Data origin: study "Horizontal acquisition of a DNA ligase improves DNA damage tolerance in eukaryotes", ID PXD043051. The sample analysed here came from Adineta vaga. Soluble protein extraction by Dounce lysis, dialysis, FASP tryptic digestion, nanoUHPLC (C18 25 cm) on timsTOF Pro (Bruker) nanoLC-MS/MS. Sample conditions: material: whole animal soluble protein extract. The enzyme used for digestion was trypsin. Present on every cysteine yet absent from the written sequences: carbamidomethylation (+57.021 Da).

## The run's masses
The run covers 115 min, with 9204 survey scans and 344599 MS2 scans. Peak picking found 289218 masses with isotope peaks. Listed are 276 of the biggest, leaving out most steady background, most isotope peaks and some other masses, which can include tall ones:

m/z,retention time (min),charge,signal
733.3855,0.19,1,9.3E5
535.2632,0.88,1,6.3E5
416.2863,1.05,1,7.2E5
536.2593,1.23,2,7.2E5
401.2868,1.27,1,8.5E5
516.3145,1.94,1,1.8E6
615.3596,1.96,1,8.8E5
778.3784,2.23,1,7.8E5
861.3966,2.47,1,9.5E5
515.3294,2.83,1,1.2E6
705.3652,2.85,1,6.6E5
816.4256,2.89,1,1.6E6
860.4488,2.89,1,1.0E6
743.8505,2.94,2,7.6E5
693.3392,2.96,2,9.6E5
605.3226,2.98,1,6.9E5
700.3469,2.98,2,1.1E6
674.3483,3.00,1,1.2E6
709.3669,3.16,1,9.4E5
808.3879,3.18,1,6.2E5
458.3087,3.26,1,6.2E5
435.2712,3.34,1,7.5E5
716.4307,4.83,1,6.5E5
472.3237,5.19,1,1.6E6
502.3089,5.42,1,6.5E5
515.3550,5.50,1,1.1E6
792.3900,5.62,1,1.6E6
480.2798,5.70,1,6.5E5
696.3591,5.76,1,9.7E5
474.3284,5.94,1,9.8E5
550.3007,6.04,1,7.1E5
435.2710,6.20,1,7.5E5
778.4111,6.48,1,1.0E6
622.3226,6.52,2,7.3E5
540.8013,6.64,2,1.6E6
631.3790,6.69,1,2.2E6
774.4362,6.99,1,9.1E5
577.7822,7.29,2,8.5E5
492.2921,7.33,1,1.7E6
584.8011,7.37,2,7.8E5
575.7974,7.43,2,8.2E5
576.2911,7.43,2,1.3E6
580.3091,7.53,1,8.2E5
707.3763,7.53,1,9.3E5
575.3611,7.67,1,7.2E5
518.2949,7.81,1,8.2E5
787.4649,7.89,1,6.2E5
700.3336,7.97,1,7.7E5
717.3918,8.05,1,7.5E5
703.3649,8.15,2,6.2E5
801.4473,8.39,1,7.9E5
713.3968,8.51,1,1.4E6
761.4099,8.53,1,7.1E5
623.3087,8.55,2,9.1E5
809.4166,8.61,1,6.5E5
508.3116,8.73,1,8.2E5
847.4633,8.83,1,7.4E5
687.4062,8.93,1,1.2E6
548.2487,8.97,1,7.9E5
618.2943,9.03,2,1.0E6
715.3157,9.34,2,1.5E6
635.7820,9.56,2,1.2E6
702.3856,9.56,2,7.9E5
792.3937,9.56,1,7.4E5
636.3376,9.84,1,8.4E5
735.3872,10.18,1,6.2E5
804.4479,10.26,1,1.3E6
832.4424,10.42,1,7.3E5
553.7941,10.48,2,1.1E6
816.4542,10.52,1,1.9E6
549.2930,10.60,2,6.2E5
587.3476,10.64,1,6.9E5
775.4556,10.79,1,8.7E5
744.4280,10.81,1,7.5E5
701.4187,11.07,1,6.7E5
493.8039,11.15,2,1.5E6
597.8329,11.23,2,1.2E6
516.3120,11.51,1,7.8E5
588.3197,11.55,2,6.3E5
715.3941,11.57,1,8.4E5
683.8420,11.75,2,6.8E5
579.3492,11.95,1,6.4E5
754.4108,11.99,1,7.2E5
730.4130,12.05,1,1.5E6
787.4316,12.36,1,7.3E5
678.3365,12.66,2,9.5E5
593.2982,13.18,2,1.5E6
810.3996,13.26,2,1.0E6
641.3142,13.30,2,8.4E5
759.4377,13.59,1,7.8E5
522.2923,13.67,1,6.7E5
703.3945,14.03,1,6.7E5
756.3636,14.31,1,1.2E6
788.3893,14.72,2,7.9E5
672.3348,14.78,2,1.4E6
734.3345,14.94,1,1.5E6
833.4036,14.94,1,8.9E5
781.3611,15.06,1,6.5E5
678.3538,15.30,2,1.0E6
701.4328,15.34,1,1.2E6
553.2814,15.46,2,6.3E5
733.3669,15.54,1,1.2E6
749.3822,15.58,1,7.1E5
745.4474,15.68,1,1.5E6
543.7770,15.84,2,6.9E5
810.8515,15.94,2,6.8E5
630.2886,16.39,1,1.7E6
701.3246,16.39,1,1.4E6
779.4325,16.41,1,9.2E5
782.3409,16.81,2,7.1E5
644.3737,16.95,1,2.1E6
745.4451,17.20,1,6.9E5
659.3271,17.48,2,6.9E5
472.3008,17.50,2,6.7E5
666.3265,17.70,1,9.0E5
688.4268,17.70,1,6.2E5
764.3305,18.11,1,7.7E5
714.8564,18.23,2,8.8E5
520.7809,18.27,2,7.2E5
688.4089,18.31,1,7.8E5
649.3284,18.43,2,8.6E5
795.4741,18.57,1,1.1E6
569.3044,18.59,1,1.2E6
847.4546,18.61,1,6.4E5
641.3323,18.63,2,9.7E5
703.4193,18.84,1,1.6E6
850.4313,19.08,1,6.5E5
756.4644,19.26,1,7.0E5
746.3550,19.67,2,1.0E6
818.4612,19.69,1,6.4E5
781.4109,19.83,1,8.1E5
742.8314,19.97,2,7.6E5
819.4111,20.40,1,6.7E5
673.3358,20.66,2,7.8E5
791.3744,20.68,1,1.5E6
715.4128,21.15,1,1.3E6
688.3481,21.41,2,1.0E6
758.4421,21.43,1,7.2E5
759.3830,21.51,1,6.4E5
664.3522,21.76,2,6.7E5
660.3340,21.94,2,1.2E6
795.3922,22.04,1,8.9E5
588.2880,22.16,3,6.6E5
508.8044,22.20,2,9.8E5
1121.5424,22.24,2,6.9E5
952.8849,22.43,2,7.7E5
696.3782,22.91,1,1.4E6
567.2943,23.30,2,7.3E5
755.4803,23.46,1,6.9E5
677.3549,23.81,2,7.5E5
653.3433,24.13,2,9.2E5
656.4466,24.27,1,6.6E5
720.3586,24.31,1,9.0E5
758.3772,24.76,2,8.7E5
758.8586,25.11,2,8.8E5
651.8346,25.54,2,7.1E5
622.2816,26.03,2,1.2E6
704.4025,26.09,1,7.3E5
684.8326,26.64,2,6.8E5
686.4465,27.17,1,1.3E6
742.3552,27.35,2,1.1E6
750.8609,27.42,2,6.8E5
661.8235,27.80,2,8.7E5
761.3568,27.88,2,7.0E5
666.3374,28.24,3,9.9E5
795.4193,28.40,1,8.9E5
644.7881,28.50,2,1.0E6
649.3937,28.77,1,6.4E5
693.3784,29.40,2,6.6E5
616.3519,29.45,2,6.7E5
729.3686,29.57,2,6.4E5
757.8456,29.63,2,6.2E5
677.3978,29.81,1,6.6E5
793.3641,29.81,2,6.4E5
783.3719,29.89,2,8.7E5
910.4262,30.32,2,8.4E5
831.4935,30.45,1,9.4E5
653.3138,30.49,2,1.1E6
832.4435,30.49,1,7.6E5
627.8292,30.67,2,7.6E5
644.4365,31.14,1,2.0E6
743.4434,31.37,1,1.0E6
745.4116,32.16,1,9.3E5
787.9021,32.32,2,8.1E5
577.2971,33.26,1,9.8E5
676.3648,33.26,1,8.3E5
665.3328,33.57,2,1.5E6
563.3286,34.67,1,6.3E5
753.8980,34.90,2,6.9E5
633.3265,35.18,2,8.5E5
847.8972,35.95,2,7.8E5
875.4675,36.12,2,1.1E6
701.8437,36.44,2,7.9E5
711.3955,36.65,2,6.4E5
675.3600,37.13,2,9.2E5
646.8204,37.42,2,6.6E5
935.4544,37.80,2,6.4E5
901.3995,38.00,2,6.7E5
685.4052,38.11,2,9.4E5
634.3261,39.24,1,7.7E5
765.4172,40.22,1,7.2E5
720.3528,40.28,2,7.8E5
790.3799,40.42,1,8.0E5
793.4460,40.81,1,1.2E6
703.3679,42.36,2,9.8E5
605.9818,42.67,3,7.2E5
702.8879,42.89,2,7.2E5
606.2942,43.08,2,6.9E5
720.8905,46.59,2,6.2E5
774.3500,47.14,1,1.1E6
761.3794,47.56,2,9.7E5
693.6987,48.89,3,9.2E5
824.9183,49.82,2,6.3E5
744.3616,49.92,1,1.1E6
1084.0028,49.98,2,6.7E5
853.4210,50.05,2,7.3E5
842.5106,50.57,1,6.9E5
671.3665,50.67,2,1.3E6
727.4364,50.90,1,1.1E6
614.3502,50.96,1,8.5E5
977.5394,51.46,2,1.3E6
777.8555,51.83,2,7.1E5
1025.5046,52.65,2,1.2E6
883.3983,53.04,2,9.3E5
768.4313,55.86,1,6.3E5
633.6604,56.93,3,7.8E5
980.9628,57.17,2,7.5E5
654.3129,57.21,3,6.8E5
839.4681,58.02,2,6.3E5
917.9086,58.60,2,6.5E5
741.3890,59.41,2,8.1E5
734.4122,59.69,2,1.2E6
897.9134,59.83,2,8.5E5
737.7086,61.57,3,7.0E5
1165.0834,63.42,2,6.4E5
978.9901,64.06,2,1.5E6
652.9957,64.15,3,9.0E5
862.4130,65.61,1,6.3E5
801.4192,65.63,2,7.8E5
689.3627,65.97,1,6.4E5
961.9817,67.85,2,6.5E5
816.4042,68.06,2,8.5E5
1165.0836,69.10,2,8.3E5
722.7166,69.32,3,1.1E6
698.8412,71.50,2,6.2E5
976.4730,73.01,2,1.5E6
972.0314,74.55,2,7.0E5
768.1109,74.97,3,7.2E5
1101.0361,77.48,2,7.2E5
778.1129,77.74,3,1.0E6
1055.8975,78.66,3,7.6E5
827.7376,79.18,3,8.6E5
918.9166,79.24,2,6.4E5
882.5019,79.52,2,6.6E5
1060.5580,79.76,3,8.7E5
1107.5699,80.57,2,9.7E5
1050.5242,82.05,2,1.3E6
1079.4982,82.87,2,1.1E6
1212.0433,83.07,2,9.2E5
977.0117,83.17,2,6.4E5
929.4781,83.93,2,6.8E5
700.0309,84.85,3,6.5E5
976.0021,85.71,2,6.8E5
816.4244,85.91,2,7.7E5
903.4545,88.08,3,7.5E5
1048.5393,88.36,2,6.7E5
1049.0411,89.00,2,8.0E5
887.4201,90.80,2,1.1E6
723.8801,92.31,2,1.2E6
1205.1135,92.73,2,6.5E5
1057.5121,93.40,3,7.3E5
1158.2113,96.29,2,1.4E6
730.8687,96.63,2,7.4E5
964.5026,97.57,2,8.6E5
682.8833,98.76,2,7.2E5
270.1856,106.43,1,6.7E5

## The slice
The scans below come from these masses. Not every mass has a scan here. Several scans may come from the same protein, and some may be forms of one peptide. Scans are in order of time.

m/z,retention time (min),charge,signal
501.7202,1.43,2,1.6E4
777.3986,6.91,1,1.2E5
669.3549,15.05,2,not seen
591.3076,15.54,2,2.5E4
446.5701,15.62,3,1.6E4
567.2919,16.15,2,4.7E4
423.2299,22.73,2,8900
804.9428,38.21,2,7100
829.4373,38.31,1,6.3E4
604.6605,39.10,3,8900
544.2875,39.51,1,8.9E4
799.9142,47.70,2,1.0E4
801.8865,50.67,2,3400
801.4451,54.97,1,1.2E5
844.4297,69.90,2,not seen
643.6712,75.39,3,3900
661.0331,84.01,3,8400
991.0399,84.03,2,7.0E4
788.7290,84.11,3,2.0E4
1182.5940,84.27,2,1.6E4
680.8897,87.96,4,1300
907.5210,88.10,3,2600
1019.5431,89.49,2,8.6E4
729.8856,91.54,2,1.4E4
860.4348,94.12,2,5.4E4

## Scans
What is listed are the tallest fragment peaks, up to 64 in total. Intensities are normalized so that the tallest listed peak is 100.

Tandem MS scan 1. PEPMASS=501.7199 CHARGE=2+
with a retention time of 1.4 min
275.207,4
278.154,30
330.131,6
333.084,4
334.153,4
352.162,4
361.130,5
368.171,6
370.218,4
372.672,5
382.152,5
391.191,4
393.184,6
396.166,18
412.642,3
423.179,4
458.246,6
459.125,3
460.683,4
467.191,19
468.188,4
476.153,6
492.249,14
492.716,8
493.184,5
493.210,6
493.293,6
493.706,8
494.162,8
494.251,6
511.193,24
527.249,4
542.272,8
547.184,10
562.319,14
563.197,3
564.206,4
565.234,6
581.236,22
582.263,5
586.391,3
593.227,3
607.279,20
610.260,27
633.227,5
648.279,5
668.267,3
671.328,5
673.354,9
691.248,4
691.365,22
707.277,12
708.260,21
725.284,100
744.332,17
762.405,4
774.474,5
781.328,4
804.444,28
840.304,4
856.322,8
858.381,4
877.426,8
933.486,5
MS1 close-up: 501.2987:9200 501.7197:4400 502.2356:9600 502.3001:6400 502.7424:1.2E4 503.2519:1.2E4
Identified fragments: [(278.154, "y(2) +MK"), (393.184, "y(3) +D"), (492.249, "y(4) +V"), (607.279, "y(5) +D"), (744.332, "y(6) +H"), (372.672, "y(6)^2+"), (858.381, "y(7) +N"), (396.166, "b(4)"), (511.193, "b(5) +D"), (610.260, "b(6) +V"), (725.284, "b(7) +D"), (856.322, "b(8) +M"), (493.184, "b(5)-18"), (494.162, "b(5)-17"), (593.227, "b(6)-17"), (707.277, "b(7)-18"), (708.260, "b(7)-17"), (368.171, "a(4)"), (582.263, "a(6)"), (492.716, "prec-18^2+"), (493.210, "prec-17^2+"), (330.131, "internal DVD"), (352.162, "internal HDV"), (467.191, "internal HDVD")]
ID: GSNHDVDMK, probability 0.99
From: a variant or close relative of U5 small nuclear ribonucleoprotein 200 kDa helicase (EDS130_LOCUS23231, A0A814TKL7, Adineta ricciae)

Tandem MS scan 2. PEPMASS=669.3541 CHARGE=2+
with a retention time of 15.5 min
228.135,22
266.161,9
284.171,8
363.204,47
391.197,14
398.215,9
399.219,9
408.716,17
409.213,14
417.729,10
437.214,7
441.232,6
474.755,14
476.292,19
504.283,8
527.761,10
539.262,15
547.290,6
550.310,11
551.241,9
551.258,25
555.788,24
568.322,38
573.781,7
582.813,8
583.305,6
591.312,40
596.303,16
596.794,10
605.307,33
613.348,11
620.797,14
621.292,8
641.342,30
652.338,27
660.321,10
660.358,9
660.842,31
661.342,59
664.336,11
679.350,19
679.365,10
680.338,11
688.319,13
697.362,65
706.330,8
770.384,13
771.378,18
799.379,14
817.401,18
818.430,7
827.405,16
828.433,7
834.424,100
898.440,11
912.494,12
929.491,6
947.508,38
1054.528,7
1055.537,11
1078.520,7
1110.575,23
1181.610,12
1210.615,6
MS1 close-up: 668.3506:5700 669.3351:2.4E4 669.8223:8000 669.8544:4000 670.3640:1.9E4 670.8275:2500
Identified fragments: [(284.171, "y(2) +HK"), (398.215, "y(3) +N"), (568.322, "y(5) +GL"), (697.362, "y(6) +E"), (834.424, "y(7) +H"), (947.508, "y(8) +L"), (1110.575, "y(9) +Y"), (555.788, "y(9)^2+"), (1181.610, "y(10) +A"), (591.312, "y(10)^2+"), (228.135, "b(3) +GVA"), (391.197, "b(4) +Y"), (504.283, "b(5) +L"), (641.342, "b(6) +H"), (770.384, "b(7) +E"), (827.405, "b(8) +G"), (1054.528, "b(10) +LN"), (596.303, "b(11)^2+ +H"), (266.161, "y(2)-18"), (679.350, "y(6)-18"), (680.338, "y(6)-17"), (817.401, "y(7)-17"), (929.491, "y(8)-18"), (363.204, "a(4)"), (613.348, "a(6)"), (660.842, "prec-17^2+"), (437.214, "internal LHEG")]
ID: GVAYLHEGLNHK, probability 0.99
From: a variant or close relative of U5 small nuclear ribonucleoprotein 200 kDa helicase (EDS130_LOCUS23231, A0A814TKL7, Adineta ricciae)

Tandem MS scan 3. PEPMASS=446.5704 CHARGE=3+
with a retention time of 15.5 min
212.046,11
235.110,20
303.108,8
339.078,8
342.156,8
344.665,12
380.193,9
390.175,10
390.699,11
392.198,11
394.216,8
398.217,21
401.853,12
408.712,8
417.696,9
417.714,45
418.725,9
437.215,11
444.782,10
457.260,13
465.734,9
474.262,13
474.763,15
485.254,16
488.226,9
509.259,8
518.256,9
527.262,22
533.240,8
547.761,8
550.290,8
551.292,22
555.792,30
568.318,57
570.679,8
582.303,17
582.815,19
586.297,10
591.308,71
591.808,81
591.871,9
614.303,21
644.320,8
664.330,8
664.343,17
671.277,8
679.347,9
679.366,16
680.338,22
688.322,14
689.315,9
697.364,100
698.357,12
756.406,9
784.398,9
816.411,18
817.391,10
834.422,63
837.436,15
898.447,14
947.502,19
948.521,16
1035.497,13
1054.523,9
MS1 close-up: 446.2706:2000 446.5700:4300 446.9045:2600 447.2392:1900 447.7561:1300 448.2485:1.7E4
Same neutral mass as scan 2, in a different charge state and at about the same time. Recurring here: scan 2's b(10), y(3), y(5), y(6), y(7), y(8), y(9)^2+ and y(10)^2+.
Identified fragments: [(398.217, "y(3) +NHK"), (568.318, "y(5) +GL"), (697.364, "y(6) +E"), (834.422, "y(7) +H"), (417.714, "y(7)^2+"), (947.502, "y(8) +L"), (474.262, "y(8)^2+"), (555.792, "y(9)^2+ +Y"), (591.308, "y(10)^2+ +A"), (1054.523, "b(10)"), (551.292, "y(5)-17"), (679.347, "y(6)-18"), (680.338, "y(6)-17"), (816.411, "y(7)-18"), (817.391, "y(7)-17"), (408.712, "y(7)-18^2+"), (465.734, "y(8)-17^2+"), (582.303, "y(10)-18^2+"), (235.110, "internal AY"), (380.193, "internal LHE"), (437.215, "internal LHEG"), (485.254, "internal AYLH"), (474.763, "y(8)^2+ isotope"), (591.808, "y(10)^2+ isotope")]
ID: GVAYLHEGLNHK, probability 0.99
From: a variant or close relative of U5 small nuclear ribonucleoprotein 200 kDa helicase (EDS130_LOCUS23231, A0A814TKL7, Adineta ricciae)

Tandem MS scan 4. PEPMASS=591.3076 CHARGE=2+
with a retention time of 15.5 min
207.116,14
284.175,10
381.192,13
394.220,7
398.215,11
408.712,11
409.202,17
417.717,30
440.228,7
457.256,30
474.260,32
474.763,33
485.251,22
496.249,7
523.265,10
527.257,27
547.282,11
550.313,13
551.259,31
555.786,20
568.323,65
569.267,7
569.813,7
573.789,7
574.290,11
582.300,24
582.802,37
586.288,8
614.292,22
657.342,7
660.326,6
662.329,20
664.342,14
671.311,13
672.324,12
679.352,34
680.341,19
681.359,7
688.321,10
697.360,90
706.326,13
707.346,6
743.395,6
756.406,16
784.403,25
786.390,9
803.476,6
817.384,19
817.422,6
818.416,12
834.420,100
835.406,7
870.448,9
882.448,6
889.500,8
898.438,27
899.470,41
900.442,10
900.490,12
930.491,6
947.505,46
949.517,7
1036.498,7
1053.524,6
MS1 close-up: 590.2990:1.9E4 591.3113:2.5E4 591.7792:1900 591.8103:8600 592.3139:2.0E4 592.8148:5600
Compared with scan 3, the neutral mass is about 156.09 Da lighter. Shared peaks include scan 3's y(3), y(5), y(6), y(7), y(7)^2+, y(8), y(8)^2+ and y(9)^2+. Moved by the same mass: that scan's b(10) to 898.438 (b(8) here).
Identified fragments: [(284.175, "y(2) +HK"), (398.215, "y(3) +N"), (568.323, "y(5) +GL"), (697.360, "y(6) +E"), (834.420, "y(7) +H"), (417.717, "y(7)^2+"), (947.505, "y(8) +L"), (474.260, "y(8)^2+"), (555.786, "y(9)^2+ +Y"), (485.251, "b(4)"), (614.292, "b(5) +E"), (671.311, "b(6) +G"), (784.403, "b(7) +L"), (898.438, "b(8) +N"), (381.192, "y(3)-17"), (679.352, "y(6)-18"), (680.341, "y(6)-17"), (817.384, "y(7)-17"), (408.712, "y(7)-18^2+"), (409.202, "y(7)-17^2+"), (930.491, "y(8)-17"), (547.282, "y(9)-17^2+"), (207.116, "a(2)"), (457.256, "a(4)"), (756.406, "a(7)"), (870.448, "a(8)"), (582.300, "prec-18^2+"), (582.802, "prec-17^2+"), (474.763, "y(8)^2+ isotope")]
ID: AYLHEGLNHK, probability 0.99
From: a variant or close relative of U5 small nuclear ribonucleoprotein 200 kDa helicase (EDS130_LOCUS23231, A0A814TKL7, Adineta ricciae)

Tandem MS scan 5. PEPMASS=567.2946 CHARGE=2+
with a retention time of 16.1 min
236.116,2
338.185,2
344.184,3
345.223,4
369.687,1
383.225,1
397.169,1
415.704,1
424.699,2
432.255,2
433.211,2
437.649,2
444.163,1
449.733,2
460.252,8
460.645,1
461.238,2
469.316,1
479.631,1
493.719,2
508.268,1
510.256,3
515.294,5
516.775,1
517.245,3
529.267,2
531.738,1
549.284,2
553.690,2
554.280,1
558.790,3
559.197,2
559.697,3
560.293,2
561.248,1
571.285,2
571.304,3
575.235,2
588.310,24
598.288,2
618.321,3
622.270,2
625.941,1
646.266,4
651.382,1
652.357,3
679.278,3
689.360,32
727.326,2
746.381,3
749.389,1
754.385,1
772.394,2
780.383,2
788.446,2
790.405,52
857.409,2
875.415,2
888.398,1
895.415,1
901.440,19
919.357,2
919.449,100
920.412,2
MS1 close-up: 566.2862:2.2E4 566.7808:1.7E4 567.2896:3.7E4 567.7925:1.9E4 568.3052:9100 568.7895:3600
Identified fragments: [(345.223, "y(3) +AVR"), (460.252, "y(4) +D"), (588.310, "y(5) +Q"), (689.360, "y(6) +T"), (790.405, "y(7) +T"), (919.449, "y(8) +E"), (516.775, "y(9)^2+ +I"), (344.184, "b(3) +TIE"), (571.285, "y(5)-17"), (772.394, "y(7)-18"), (901.440, "y(8)-18")]
ID: TIETTQDAVR, probability 0.99
From: a variant or close relative of U5 small nuclear ribonucleoprotein 200 kDa helicase (EDS130_LOCUS23231, A0A814TKL7, Adineta ricciae)

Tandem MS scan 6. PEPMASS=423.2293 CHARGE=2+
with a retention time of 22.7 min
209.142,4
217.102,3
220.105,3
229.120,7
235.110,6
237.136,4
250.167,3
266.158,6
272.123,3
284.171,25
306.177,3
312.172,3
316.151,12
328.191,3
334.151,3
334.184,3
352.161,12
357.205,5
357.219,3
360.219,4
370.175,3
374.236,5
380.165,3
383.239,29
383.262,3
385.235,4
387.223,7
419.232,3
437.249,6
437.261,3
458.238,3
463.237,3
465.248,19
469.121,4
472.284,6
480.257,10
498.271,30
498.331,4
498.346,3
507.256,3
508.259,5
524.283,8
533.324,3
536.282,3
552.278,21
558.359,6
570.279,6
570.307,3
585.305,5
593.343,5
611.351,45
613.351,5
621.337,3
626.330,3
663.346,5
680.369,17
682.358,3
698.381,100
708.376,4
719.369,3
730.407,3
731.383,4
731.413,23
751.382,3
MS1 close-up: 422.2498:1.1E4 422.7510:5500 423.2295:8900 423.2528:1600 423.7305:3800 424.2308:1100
Identified fragments: [(284.171, "y(2) +HK"), (383.239, "y(3) +V"), (498.271, "y(4) +D"), (611.351, "y(5) +I"), (306.177, "y(5)^2+"), (698.381, "y(6) +S"), (235.110, "b(2) +FS"), (266.158, "y(2)-18"), (480.257, "y(4)-18"), (593.343, "y(5)-18"), (680.369, "y(6)-18"), (237.136, "internal VH"), (316.151, "internal SID"), (352.161, "internal DVH")]
ID: FSIDVHK, probability 0.90
From: a variant or close relative of U5 small nuclear ribonucleoprotein 200 kDa helicase (EDS130_LOCUS23231, A0A814TKL7, Adineta ricciae)

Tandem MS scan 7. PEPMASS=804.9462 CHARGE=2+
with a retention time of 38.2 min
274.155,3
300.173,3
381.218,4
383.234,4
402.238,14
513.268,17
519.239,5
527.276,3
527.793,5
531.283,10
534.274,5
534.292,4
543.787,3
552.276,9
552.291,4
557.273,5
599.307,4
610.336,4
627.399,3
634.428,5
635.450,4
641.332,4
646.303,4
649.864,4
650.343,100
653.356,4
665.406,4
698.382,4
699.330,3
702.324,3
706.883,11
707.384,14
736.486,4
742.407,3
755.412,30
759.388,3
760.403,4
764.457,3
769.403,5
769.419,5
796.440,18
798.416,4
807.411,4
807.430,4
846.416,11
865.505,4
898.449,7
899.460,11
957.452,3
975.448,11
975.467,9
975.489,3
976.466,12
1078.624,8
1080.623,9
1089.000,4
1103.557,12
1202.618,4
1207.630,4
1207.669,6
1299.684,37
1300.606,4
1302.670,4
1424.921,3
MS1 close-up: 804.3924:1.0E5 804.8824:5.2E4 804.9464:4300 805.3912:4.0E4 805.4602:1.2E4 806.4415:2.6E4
Identified fragments: [(402.238, "y(4)"), (531.283, "y(5) +E"), (646.303, "y(6) +D"), (759.388, "y(7) +I"), (846.416, "y(8) +S"), (975.467, "y(9) +E"), (1103.557, "y(10) +K"), (552.276, "y(10)^2+"), (1202.618, "y(11) +V"), (1299.684, "y(12) +P"), (650.343, "y(12)^2+"), (706.883, "y(13)^2+ +I"), (755.412, "y(14)^2+ +P"), (634.428, "b(6)"), (1078.624, "b(10)"), (1207.669, "b(11) +E"), (513.268, "y(5)-18"), (957.452, "y(9)-18"), (641.332, "y(12)-18^2+"), (698.382, "y(13)-17^2+"), (796.440, "prec-17^2+"), (707.384, "y(13)^2+ isotope")]
ID: VPIPVKESIDEPSAK, probability 0.99
From: a variant or close relative of U5 small nuclear ribonucleoprotein 200 kDa helicase (EDS130_LOCUS23231, A0A814TKL7, Adineta ricciae)

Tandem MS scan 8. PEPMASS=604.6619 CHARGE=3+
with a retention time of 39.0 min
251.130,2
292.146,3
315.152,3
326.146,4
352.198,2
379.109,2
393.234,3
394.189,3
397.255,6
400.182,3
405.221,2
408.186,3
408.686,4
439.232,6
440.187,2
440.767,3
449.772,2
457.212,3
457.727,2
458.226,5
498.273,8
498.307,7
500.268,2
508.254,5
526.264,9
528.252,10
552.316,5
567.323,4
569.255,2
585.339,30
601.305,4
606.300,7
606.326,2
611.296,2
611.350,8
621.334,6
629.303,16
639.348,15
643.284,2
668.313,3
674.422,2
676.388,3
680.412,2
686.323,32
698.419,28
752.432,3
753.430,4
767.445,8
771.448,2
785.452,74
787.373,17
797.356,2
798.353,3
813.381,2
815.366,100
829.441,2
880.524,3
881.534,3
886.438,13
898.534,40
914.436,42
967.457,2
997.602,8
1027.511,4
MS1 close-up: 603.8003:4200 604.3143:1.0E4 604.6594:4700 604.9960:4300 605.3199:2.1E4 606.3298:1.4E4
Identified fragments: [(397.255, "y(3) +HLK"), (457.212, "b(4)"), (528.252, "b(5) +A"), (629.303, "b(6) +T"), (315.152, "b(6)^2+"), (686.323, "b(7) +G"), (815.366, "b(8) +E"), (408.186, "b(8)^2+"), (914.436, "b(9) +V"), (457.727, "b(9)^2+"), (1027.511, "b(10) +L"), (440.187, "b(4)-17"), (611.296, "b(6)-18"), (668.313, "b(7)-18"), (797.356, "b(8)-18"), (798.353, "b(8)-17"), (601.305, "a(6)"), (787.373, "a(8)"), (886.438, "a(9)"), (408.686, "b(8)^2+ isotope"), (458.226, "b(9)^2+ isotope")]
ID: GRNEATGEVLSLQGHLK via the M+3 peak, probability 0.95
From: a variant or close relative of U5 small nuclear ribonucleoprotein 200 kDa helicase (EDS130_LOCUS23231, A0A814TKL7, Adineta ricciae)

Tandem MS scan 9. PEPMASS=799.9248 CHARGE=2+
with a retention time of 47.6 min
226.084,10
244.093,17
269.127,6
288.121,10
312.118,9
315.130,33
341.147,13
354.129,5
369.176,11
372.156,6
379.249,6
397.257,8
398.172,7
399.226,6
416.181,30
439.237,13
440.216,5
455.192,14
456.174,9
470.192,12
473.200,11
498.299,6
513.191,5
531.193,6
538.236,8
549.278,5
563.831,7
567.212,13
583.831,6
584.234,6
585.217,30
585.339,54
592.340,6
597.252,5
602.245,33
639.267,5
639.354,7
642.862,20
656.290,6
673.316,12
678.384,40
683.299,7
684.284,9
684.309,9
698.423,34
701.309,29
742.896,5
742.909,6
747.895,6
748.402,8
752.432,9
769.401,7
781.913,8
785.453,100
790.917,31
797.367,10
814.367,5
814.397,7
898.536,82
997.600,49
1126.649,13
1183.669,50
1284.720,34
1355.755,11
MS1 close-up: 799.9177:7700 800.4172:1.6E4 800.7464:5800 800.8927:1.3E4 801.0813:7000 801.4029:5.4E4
Identified fragments: [(397.257, "y(3) +HLK"), (244.093, "b(2) +NE"), (315.130, "b(3) +A"), (416.181, "b(4) +T"), (473.200, "b(5) +G"), (602.245, "b(6) +E"), (701.309, "b(7) +V"), (814.397, "b(8) +L"), (379.249, "y(3)-18"), (226.084, "b(2)-18"), (398.172, "b(4)-18"), (455.192, "b(5)-18"), (456.174, "b(5)-17"), (584.234, "b(6)-18"), (585.217, "b(6)-17"), (683.299, "b(7)-18"), (684.284, "b(7)-17"), (797.367, "b(8)-17"), (673.316, "a(7)"), (288.121, "internal TGE"), (399.226, "internal GEVL"), (684.309, "b(7)-18 isotope")]
ID: NEATGEVLSLQGHLK via the M+3 peak, probability 0.70; alternatively NEATGEVLSLQ(deam)GHLK via the M+2 peak, probability 0.30
A deamidated peptide is hard to tell from a heavier isotope of the unmodified one.
From: a variant or close relative of U5 small nuclear ribonucleoprotein 200 kDa helicase (EDS130_LOCUS23231, A0A814TKL7, Adineta ricciae)

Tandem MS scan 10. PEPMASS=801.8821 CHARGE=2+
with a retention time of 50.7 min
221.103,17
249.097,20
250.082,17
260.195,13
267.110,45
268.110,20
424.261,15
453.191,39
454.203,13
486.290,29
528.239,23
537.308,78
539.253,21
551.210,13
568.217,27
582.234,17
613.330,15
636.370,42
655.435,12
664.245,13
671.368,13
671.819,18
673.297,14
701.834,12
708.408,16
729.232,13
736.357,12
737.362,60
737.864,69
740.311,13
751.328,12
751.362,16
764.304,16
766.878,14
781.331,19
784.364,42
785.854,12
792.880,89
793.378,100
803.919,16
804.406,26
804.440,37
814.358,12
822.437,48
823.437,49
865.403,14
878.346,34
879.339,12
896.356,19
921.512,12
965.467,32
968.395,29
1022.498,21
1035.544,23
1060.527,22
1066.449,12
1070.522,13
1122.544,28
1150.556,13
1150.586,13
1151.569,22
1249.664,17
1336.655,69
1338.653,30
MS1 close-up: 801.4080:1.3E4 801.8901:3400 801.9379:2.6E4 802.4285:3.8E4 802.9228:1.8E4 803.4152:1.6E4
Identified fragments: [(751.362, "y(6)"), (1022.498, "y(9) +GTI"), (965.467, "b(9)"), (792.880, "prec-17^2+"), (793.378, "prec-17^2+ isotope")]
ID: HVMPDGTINVDEFK via the M+1 peak, probability 0.35
From: a variant or close relative of U5 small nuclear ribonucleoprotein 200 kDa helicase (EDS130_LOCUS23231, A0A814TKL7, Adineta ricciae), if the peptide is right

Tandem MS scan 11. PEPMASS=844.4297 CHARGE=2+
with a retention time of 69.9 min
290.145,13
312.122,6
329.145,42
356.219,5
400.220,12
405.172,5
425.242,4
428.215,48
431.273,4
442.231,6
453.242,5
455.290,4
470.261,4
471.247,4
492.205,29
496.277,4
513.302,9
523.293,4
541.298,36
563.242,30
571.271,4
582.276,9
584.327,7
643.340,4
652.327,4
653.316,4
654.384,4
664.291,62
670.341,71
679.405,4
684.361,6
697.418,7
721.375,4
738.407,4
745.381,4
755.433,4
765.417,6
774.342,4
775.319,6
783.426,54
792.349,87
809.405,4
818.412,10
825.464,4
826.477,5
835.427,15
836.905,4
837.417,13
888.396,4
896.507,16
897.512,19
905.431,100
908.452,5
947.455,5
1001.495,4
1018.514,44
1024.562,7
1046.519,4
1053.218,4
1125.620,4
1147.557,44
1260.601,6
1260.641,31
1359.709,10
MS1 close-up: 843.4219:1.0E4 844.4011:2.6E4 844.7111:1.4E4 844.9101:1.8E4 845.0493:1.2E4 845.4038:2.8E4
Identified fragments: [(290.145, "y(2) +DR"), (405.172, "y(3) +D"), (492.205, "y(4) +S"), (563.242, "y(5) +A"), (664.291, "y(6) +T"), (792.349, "y(7) +Q"), (905.431, "y(8) +L"), (1018.514, "y(9) +I"), (1147.557, "y(10) +E"), (1260.641, "y(11) +L"), (1359.709, "y(12) +V"), (329.145, "b(3) +AQE"), (428.215, "b(4) +V"), (541.298, "b(5) +L"), (670.341, "b(6) +E"), (783.426, "b(7) +I"), (896.507, "b(8) +L"), (1024.562, "b(9) +Q"), (1125.620, "b(10) +T"), (774.342, "y(7)-18"), (775.319, "y(7)-17"), (1001.495, "y(9)-17"), (312.122, "b(3)-17"), (652.327, "b(6)-18"), (653.316, "b(6)-17"), (765.417, "b(7)-18"), (400.220, "a(4)"), (513.302, "a(5)"), (755.433, "a(7)"), (835.427, "prec-18^2+"), (356.219, "internal LEI"), (470.261, "internal QEVL"), (471.247, "internal EVLE"), (897.512, "b(8) isotope")]
ID: AQEVLEILQTASDDR, probability 0.99
From: a variant or close relative of U5 small nuclear ribonucleoprotein 200 kDa helicase (EDS130_LOCUS23231, A0A814TKL7, Adineta ricciae)

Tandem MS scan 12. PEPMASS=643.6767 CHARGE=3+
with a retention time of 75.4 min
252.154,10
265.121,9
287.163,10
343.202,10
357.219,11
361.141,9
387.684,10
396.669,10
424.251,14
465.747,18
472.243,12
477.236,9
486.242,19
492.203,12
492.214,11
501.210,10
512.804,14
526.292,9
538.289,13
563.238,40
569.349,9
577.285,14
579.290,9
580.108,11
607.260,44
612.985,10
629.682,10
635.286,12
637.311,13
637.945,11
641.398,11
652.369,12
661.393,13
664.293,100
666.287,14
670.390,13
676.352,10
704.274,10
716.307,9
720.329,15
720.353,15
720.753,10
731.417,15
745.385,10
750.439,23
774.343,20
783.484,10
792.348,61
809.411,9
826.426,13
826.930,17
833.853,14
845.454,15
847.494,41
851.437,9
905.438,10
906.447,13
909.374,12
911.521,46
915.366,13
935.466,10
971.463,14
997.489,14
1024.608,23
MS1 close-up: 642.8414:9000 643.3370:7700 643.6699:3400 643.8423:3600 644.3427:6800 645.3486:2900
Compared with scan 11, the neutral mass is about 241.16 Da heavier. Shared peaks include scan 11's y(4), y(5), y(6), y(7) and y(8). Shifted by that mass: scan 11's b(6) to 911.521 (b(8) here), b(7) to 1024.608 (b(9) here).
Identified fragments: [(492.203, "y(4)"), (563.238, "y(5) +A"), (664.293, "y(6) +T"), (792.348, "y(7) +Q"), (905.438, "y(8) +L"), (911.521, "b(8)"), (1024.608, "b(9) +I"), (512.804, "b(9)^2+"), (569.349, "b(10)^2+ +L"), (774.343, "y(7)-18"), (424.251, "b(4)-17"), (652.369, "b(6)-17")]
ID: LKAQEVLEILQTASDDR, probability 0.90
From: a variant or close relative of U5 small nuclear ribonucleoprotein 200 kDa helicase (EDS130_LOCUS23231, A0A814TKL7, Adineta ricciae)

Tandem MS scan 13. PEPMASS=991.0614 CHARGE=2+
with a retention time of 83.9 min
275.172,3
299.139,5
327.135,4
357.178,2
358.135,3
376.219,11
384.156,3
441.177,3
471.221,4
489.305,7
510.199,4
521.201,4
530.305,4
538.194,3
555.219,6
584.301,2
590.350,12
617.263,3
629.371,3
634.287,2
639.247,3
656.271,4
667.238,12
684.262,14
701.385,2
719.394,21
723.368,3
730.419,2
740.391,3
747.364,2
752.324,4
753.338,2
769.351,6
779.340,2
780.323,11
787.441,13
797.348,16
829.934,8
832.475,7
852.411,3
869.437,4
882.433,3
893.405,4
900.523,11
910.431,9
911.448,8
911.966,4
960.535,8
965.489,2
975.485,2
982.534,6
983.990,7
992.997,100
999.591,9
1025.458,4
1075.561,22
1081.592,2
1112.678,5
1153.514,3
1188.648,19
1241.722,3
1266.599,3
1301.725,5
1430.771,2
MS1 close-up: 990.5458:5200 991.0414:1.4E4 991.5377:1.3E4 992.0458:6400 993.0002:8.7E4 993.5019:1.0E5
Identified fragments: [(530.305, "y(4)"), (629.371, "y(5) +V"), (730.419, "y(6) +T"), (787.441, "y(7) +G"), (900.523, "y(8) +L"), (999.591, "y(9) +V"), (1112.678, "y(10) +I"), (1241.722, "y(11) +E"), (740.391, "b(7)"), (869.437, "b(8) +E"), (1081.592, "b(10) +IV"), (723.368, "b(7)-17"), (852.411, "b(8)-17"), (965.489, "b(9)-17")]
ID: LVDNLNAEIVLGTVQNIR, probability 0.90
From: a variant or close relative of U5 small nuclear ribonucleoprotein 200 kDa helicase (EDS130_LOCUS23231, A0A814TKL7, Adineta ricciae)

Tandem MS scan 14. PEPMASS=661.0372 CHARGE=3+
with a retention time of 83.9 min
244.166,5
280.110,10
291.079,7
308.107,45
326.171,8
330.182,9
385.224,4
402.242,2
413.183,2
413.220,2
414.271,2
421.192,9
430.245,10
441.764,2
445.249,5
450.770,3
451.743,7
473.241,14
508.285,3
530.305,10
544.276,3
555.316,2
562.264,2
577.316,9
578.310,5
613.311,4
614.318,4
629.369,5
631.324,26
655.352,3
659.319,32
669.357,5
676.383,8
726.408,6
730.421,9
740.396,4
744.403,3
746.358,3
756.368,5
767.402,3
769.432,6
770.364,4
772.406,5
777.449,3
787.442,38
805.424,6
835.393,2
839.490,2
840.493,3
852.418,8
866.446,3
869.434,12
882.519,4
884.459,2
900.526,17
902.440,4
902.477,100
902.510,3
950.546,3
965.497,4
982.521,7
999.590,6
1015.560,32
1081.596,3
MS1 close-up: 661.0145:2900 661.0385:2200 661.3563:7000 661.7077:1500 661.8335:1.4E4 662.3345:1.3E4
Same neutral mass as scan 13, in a different charge state and at about the same time. Shared peaks include scan 13's b(8), b(10), y(4), y(5), y(6), y(7), y(8) and y(9).
Identified fragments: [(402.242, "y(3) +NIR"), (530.305, "y(4) +Q"), (629.369, "y(5) +V"), (730.421, "y(6) +T"), (787.442, "y(7) +G"), (900.526, "y(8) +L"), (450.770, "y(8)^2+"), (999.590, "y(9) +V"), (555.316, "b(5)"), (669.357, "b(6) +N"), (740.396, "b(7) +A"), (869.434, "b(8) +E"), (982.521, "b(9) +I"), (1081.596, "b(10) +V"), (385.224, "y(3)-17"), (769.432, "y(7)-18"), (882.519, "y(8)-18"), (441.764, "y(8)-18^2+"), (852.418, "b(8)-17"), (965.497, "b(9)-17")]
ID: LVDNLNAEIVLGTVQNIR, probability 0.99
From: a variant or close relative of U5 small nuclear ribonucleoprotein 200 kDa helicase (EDS130_LOCUS23231, A0A814TKL7, Adineta ricciae)
Probable co-eluting peptide: FCIPEVFWPK/2 at m/z 661.83, with y(2) 244.166, b(2) 308.107, b(3) 421.192, y(3) 430.245, y(4) 577.316, y(5) 676.383, b(6) 746.358, y(6) 805.424, y(7) 902.477, y(8) 1015.560

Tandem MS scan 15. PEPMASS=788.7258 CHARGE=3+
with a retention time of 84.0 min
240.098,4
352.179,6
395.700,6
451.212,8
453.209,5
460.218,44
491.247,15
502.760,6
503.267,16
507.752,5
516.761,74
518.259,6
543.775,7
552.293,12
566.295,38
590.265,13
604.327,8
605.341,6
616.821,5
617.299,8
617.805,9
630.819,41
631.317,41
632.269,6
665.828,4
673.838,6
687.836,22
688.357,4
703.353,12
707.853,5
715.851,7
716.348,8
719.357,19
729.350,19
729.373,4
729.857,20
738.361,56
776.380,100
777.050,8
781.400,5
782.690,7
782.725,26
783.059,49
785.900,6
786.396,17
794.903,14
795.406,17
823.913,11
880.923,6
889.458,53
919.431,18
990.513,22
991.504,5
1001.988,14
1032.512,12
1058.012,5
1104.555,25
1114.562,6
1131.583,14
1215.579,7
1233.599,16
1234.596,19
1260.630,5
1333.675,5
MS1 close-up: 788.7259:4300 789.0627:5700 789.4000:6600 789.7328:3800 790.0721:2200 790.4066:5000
Identified fragments: [(491.247, "y(4)"), (604.327, "y(5) +L"), (719.357, "y(6) +D"), (776.380, "y(7) +G"), (889.458, "y(8) +L"), (990.513, "y(9) +T"), (1104.555, "y(10) +N"), (1233.599, "y(11) +E"), (617.299, "y(11)^2+"), (453.209, "b(4)"), (590.265, "b(5) +H"), (703.353, "b(6) +L"), (352.179, "b(6)^2+"), (395.700, "b(7)^2+ +S"), (919.431, "b(8) +E"), (460.218, "b(8)^2+"), (1032.512, "b(9) +L"), (516.761, "b(9)^2+"), (1131.583, "b(10) +V"), (566.295, "b(10)^2+"), (1260.630, "b(11) +E"), (630.819, "b(11)^2+"), (687.836, "b(12)^2+ +N"), (738.361, "b(13)^2+ +T"), (794.903, "b(14)^2+ +L"), (880.923, "b(16)^2+ +GD"), (1001.988, "b(18)^2+ +LE"), (543.775, "y(10)-18^2+"), (1215.579, "y(11)-18"), (451.212, "b(8)-18^2+"), (507.752, "b(9)-18^2+"), (729.350, "b(13)-18^2+"), (729.857, "b(13)-17^2+"), (785.900, "b(14)-18^2+"), (786.396, "b(14)-17^2+"), (782.725, "prec-18^3+"), (783.059, "prec-17^3+"), (617.805, "y(11)^2+ isotope"), (631.317, "b(11)^2+ isotope"), (795.406, "b(14)^2+ isotope"), (1234.596, "y(11) isotope")]
ID: HLSDHLSELVENTLGDLEQSK, probability 0.99
From: a variant or close relative of U5 small nuclear ribonucleoprotein 200 kDa helicase (EDS130_LOCUS23231, A0A814TKL7, Adineta ricciae)

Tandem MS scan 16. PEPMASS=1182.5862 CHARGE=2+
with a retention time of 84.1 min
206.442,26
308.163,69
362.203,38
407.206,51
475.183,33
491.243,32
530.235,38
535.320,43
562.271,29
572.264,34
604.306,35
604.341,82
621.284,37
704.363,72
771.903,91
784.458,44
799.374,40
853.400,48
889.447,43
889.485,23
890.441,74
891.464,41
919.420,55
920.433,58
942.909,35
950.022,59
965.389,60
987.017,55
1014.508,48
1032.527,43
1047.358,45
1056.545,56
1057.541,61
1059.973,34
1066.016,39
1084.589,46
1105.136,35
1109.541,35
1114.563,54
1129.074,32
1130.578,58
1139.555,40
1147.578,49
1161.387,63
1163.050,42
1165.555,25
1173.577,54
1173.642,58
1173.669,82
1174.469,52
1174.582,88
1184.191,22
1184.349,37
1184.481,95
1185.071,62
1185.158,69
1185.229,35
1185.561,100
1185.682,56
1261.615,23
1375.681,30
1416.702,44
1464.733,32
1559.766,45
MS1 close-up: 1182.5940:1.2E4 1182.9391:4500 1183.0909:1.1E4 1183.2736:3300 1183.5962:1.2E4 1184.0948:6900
Same neutral mass as scan 15, in a different charge state and at about the same time. Shared peaks include scan 15's b(8), b(9), y(4), y(5) and y(8).
Identified fragments: [(362.203, "y(3) +QSK"), (491.243, "y(4) +E"), (604.341, "y(5) +L"), (889.447, "y(8) +LGD"), (919.420, "b(8)"), (1032.527, "b(9) +L"), (1066.016, "b(19)^2+"), (1109.541, "b(20)^2+ +S"), (572.264, "b(5)-18"), (1014.508, "b(9)-18"), (1173.577, "prec-18^2+")]
ID: HLSDHLSELVENTLGDLEQSK, probability 0.90
From: a variant or close relative of U5 small nuclear ribonucleoprotein 200 kDa helicase (EDS130_LOCUS23231, A0A814TKL7, Adineta ricciae)

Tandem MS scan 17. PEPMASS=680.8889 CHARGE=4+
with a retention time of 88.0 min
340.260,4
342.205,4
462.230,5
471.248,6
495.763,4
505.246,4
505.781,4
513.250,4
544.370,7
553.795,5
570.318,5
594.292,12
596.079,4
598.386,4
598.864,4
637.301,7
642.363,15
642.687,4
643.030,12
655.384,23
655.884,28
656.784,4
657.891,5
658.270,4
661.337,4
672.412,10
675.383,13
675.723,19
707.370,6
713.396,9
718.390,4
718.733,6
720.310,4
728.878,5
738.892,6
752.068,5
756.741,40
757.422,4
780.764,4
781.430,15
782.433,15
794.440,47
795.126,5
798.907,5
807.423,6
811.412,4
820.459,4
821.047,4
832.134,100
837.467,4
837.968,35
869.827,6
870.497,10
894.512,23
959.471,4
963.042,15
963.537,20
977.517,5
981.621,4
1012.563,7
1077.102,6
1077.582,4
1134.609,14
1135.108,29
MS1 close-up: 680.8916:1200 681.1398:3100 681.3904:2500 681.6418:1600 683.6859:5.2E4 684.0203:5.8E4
Identified fragments: [(672.412, "y(6)"), (981.621, "y(9) +PVL"), (655.384, "y(12)^2+ +DRG"), (781.430, "y(14)^2+ +HD"), (837.968, "y(15)^2+ +L"), (894.512, "y(16)^2+ +L"), (963.042, "y(17)^2+ +H"), (642.363, "y(17)^3+"), (1012.563, "y(18)^2+ +V"), (675.383, "y(18)^3+"), (1077.102, "y(19)^2+ +E"), (1134.609, "y(20)^2+ +D"), (756.741, "y(20)^3+"), (794.440, "y(21)^3+ +L"), (596.079, "y(21)^4+"), (832.134, "y(22)^3+ +I"), (869.827, "y(23)^3+ +I"), (340.260, "b(3) +LII"), (342.205, "internal ILD"), (471.248, "internal ILDE"), (655.884, "y(12)^2+ isotope"), (675.723, "y(18)^3+ isotope"), (963.537, "y(17)^2+ isotope"), (1135.108, "y(20)^2+ isotope")]
ID: LIILDEVHLLHDDRGPVLE(me)AVIAR, probability 0.70
From: a variant or close relative of U5 small nuclear ribonucleoprotein 200 kDa helicase (EDS130_LOCUS23231, A0A814TKL7, Adineta ricciae), if the peptide is right

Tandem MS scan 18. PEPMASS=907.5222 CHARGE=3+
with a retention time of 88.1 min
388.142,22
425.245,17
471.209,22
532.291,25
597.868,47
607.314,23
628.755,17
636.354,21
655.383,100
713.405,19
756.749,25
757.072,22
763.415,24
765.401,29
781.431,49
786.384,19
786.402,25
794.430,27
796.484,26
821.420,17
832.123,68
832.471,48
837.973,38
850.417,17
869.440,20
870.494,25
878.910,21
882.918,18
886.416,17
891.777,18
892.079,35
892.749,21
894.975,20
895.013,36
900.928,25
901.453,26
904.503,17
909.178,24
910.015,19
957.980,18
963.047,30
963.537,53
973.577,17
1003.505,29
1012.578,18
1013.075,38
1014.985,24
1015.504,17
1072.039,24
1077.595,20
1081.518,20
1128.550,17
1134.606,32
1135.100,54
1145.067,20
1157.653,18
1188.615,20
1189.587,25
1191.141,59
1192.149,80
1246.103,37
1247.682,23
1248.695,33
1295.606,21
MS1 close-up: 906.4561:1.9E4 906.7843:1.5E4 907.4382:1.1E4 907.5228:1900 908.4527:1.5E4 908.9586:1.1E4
Identified fragments: [(597.868, "y(11)^2+"), (655.383, "y(12)^2+ +D"), (781.431, "y(14)^2+ +HD"), (837.973, "y(15)^2+ +L"), (963.047, "y(17)^2+ +HL"), (1012.578, "y(18)^2+ +V"), (1134.606, "y(20)^2+ +DE"), (1191.141, "y(21)^2+ +L"), (1247.682, "y(22)^2+ +I"), (796.484, "b(7)"), (1013.075, "y(18)^2+ isotope"), (1135.100, "y(20)^2+ isotope")]
ID: LIILDEVHLLHDDRGPVLE(me)AVIAR, probability 0.20; alternatively LIILDEVHLLHDDR(me)GPVLEAVIAR, probability 0.15
The site of the modification is ambiguous.
From: a variant or close relative of U5 small nuclear ribonucleoprotein 200 kDa helicase (EDS130_LOCUS23231, A0A814TKL7, Adineta ricciae), if the peptide is right

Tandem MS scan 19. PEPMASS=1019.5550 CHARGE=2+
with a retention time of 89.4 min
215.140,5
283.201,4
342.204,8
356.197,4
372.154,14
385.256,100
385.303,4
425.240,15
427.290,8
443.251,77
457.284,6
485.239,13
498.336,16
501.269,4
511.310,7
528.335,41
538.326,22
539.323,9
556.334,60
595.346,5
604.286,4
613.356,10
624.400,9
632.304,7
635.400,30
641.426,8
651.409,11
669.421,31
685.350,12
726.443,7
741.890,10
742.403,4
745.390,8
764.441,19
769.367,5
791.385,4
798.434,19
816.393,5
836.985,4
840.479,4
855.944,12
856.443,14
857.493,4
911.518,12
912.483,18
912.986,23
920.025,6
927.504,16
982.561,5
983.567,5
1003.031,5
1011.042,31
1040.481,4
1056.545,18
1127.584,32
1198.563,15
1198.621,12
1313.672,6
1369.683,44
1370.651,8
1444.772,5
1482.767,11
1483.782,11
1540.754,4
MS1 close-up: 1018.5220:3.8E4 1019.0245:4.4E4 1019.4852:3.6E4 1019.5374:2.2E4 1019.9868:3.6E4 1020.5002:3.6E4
Identified fragments: no assignments
ID: no peptide assigned

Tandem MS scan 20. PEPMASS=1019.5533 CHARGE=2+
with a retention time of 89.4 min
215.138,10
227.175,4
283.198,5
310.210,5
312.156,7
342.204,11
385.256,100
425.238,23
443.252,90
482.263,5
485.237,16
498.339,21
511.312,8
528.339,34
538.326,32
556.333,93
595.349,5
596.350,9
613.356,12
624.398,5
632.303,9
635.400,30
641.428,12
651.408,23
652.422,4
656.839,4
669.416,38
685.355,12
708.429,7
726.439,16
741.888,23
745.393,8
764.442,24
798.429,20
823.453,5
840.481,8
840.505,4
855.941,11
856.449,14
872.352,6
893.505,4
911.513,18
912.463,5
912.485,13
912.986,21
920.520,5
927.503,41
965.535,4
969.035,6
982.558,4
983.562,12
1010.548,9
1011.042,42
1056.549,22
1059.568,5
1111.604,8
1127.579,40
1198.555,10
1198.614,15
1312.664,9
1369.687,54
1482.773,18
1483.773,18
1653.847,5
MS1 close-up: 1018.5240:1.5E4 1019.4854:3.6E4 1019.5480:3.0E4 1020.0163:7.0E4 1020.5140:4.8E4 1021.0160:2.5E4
Identified fragments: no assignments
ID: no reliable match

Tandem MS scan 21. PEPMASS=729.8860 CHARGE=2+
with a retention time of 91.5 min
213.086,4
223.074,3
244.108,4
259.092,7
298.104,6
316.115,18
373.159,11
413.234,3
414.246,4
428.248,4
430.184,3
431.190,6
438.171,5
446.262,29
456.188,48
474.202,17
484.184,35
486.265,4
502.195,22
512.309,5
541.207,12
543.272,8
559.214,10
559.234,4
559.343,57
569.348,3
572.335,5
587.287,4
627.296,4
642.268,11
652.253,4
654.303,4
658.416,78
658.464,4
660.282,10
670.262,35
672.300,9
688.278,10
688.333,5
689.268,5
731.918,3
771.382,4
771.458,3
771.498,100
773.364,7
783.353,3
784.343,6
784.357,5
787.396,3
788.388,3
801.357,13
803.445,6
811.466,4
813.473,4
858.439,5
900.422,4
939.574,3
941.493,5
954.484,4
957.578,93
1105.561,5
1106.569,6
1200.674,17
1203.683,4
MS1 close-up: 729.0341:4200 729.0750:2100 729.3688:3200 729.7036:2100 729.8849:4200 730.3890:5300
Identified fragments: [(446.262, "y(4)"), (559.343, "y(5) +I"), (658.416, "y(6) +V"), (771.498, "y(7) +L"), (957.578, "y(8) +W"), (572.335, "y(9)^2+ +W"), (1200.674, "y(10) +G"), (259.092, "b(2) +EE"), (316.115, "b(3) +G"), (502.195, "b(4) +W"), (688.278, "b(5) +W"), (801.357, "b(6) +L"), (900.422, "b(7) +V"), (428.248, "y(4)-18"), (939.574, "y(8)-18"), (298.104, "b(3)-18"), (484.184, "b(4)-18"), (670.262, "b(5)-18"), (783.353, "b(6)-18"), (474.202, "a(4)"), (660.282, "a(5)"), (773.364, "a(6)"), (244.108, "internal GW"), (543.272, "internal GWWL"), (559.234, "internal EGWW")]
ID: EEGWWLVIGELK, probability 0.99
From: a variant or close relative of U5 small nuclear ribonucleoprotein 200 kDa helicase (EDS130_LOCUS23231, A0A814TKL7, Adineta ricciae)

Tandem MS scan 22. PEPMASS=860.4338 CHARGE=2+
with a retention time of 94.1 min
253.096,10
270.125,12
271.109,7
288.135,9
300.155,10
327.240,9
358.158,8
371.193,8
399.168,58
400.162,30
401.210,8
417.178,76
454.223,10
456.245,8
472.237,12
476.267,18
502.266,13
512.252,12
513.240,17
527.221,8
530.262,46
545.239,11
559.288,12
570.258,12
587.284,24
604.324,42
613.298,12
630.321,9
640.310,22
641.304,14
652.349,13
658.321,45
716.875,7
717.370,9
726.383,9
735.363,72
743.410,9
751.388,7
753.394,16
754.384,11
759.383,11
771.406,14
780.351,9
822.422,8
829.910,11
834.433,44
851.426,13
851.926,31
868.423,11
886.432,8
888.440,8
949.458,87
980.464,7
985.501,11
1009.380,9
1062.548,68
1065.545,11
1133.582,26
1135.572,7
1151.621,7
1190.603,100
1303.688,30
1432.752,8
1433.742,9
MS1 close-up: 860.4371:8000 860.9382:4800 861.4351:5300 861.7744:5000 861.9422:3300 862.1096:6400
Identified fragments: [(476.267, "y(4)"), (604.324, "y(5) +Q"), (735.363, "y(6) +M"), (834.433, "y(7) +V"), (949.458, "y(8) +D"), (1062.548, "y(9) +L"), (1133.582, "y(10) +A"), (1190.603, "y(11) +G"), (1303.688, "y(12) +L"), (652.349, "y(12)^2+"), (716.875, "y(13)^2+ +E"), (288.135, "b(2) +WT"), (417.178, "b(3) +E"), (530.262, "b(4) +L"), (587.284, "b(5) +G"), (658.321, "b(6) +A"), (771.406, "b(7) +L"), (886.432, "b(8) +D"), (985.501, "b(9) +V"), (270.125, "b(2)-18"), (399.168, "b(3)-18"), (512.252, "b(4)-18"), (640.310, "b(6)-18"), (753.394, "b(7)-18"), (868.423, "b(8)-18"), (502.266, "a(4)"), (559.288, "a(5)"), (630.321, "a(6)"), (743.410, "a(7)"), (851.426, "prec-18^2+"), (851.926, "prec-17^2+"), (300.155, "internal ELG"), (371.193, "internal ELGA"), (717.370, "y(13)^2+ isotope")]
ID: WTELGALDVMQMLGR, probability 0.99
From: a variant or close relative of U5 small nuclear ribonucleoprotein 200 kDa helicase (EDS130_LOCUS23231, A0A814TKL7, Adineta ricciae)

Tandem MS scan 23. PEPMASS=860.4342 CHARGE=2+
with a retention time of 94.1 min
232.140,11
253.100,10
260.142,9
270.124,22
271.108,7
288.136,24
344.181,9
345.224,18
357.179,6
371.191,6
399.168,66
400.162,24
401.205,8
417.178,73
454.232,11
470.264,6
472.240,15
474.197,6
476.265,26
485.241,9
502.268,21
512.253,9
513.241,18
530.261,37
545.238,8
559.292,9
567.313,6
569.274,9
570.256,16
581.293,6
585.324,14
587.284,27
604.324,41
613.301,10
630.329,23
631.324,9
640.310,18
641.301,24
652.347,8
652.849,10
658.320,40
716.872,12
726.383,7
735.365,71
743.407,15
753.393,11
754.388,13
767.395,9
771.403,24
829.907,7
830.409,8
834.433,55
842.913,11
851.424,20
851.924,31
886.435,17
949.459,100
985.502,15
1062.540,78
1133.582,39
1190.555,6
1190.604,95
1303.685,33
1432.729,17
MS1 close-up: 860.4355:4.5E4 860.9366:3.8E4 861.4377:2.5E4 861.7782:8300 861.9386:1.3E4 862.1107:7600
The same precursor as scan 22 and at about the same time. Shared peaks include that scan's y(7), y(8), y(9), y(10), y(11), y(12), y(12)^2+ and y(13)^2+.
Identified fragments: [(232.140, "y(2) +GR"), (345.224, "y(3) +L"), (476.265, "y(4) +M"), (604.324, "y(5) +Q"), (735.365, "y(6) +M"), (834.433, "y(7) +V"), (949.459, "y(8) +D"), (1062.540, "y(9) +L"), (1133.582, "y(10) +A"), (1190.604, "y(11) +G"), (1303.685, "y(12) +L"), (652.347, "y(12)^2+"), (1432.729, "y(13) +E"), (716.872, "y(13)^2+"), (767.395, "y(14)^2+ +T"), (288.136, "b(2) +WT"), (417.178, "b(3) +E"), (530.261, "b(4) +L"), (587.284, "b(5) +G"), (658.320, "b(6) +A"), (771.403, "b(7) +L"), (886.435, "b(8) +D"), (985.502, "b(9) +V"), (270.124, "b(2)-18"), (399.168, "b(3)-18"), (512.253, "b(4)-18"), (569.274, "b(5)-18"), (640.310, "b(6)-18"), (753.393, "b(7)-18"), (260.142, "a(2)"), (502.268, "a(4)"), (559.292, "a(5)"), (630.329, "a(6)"), (743.407, "a(7)"), (851.424, "prec-18^2+"), (851.924, "prec-17^2+"), (344.181, "internal TEL"), (357.179, "internal GALD"), (371.191, "internal ELGA"), (401.205, "internal TELG"), (652.849, "y(12)^2+ isotope")]
ID: WTELGALDVMQMLGR, probability 0.99
From: a variant or close relative of U5 small nuclear ribonucleoprotein 200 kDa helicase (EDS130_LOCUS23231, A0A814TKL7, Adineta ricciae)

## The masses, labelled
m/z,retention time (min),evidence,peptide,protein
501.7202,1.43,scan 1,GSNHDVDMK,a variant or close relative of U5 small nuclear ribonucleoprotein 200 kDa helicase (A0A814TKL7)
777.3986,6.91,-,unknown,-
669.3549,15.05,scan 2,GVAYLHEGLNHK,a variant or close relative of U5 small nuclear ribonucleoprotein 200 kDa helicase (A0A814TKL7)
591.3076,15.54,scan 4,AYLHEGLNHK,a variant or close relative of U5 small nuclear ribonucleoprotein 200 kDa helicase (A0A814TKL7)
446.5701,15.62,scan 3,GVAYLHEGLNHK,a variant or close relative of U5 small nuclear ribonucleoprotein 200 kDa helicase (A0A814TKL7)
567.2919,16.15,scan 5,TIETTQDAVR,a variant or close relative of U5 small nuclear ribonucleoprotein 200 kDa helicase (A0A814TKL7)
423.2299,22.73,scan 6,FSIDVHK,a variant or close relative of U5 small nuclear ribonucleoprotein 200 kDa helicase (A0A814TKL7)
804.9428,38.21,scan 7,VPIPVKESIDEPSAK,a variant or close relative of U5 small nuclear ribonucleoprotein 200 kDa helicase (A0A814TKL7)
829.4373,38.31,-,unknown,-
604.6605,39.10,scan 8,GRNEATGEVLSLQGHLK via the M+3 peak,a variant or close relative of U5 small nuclear ribonucleoprotein 200 kDa helicase (A0A814TKL7)
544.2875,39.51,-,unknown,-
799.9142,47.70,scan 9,NEATGEVLSLQGHLK via the M+3 peak (uncertain),a variant or close relative of U5 small nuclear ribonucleoprotein 200 kDa helicase (A0A814TKL7)
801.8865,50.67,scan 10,HVMPDGTINVDEFK via the M+1 peak (only a guess),"a variant or close relative of U5 small nuclear ribonucleoprotein 200 kDa helicase (A0A814TKL7), if the peptide is right"
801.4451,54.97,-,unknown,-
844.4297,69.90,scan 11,AQEVLEILQTASDDR,a variant or close relative of U5 small nuclear ribonucleoprotein 200 kDa helicase (A0A814TKL7)
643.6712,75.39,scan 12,LKAQEVLEILQTASDDR,a variant or close relative of U5 small nuclear ribonucleoprotein 200 kDa helicase (A0A814TKL7)
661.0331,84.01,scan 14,LVDNLNAEIVLGTVQNIR,a variant or close relative of U5 small nuclear ribonucleoprotein 200 kDa helicase (A0A814TKL7)
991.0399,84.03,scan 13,LVDNLNAEIVLGTVQNIR,a variant or close relative of U5 small nuclear ribonucleoprotein 200 kDa helicase (A0A814TKL7)
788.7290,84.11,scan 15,HLSDHLSELVENTLGDLEQSK,a variant or close relative of U5 small nuclear ribonucleoprotein 200 kDa helicase (A0A814TKL7)
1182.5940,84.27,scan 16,HLSDHLSELVENTLGDLEQSK,a variant or close relative of U5 small nuclear ribonucleoprotein 200 kDa helicase (A0A814TKL7)
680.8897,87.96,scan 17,LIILDEVHLLHDDRGPVLE(me)AVIAR (uncertain),"a variant or close relative of U5 small nuclear ribonucleoprotein 200 kDa helicase (A0A814TKL7), if the peptide is right"
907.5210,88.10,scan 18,LIILDEVHLLHDDRGPVLE(me)AVIAR (only a guess),"a variant or close relative of U5 small nuclear ribonucleoprotein 200 kDa helicase (A0A814TKL7), if the peptide is right"
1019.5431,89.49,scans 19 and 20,unknown,-
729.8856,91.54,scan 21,EEGWWLVIGELK,a variant or close relative of U5 small nuclear ribonucleoprotein 200 kDa helicase (A0A814TKL7)
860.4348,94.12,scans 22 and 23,WTELGALDVMQMLGR,a variant or close relative of U5 small nuclear ribonucleoprotein 200 kDa helicase (A0A814TKL7)

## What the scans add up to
- Scans 1, 2, 3, 4, 5, 6, 7, 8, 9, 11, 12, 13, 14, 15, 16, 21, 22 and 23: 14 peptides of U5 small nuclear ribonucleoprotein 200 kDa helicase (EDS130_LOCUS23231, A0A814TKL7, Adineta ricciae) or of its close relatives. Scans 10, 17 and 18 may belong here too.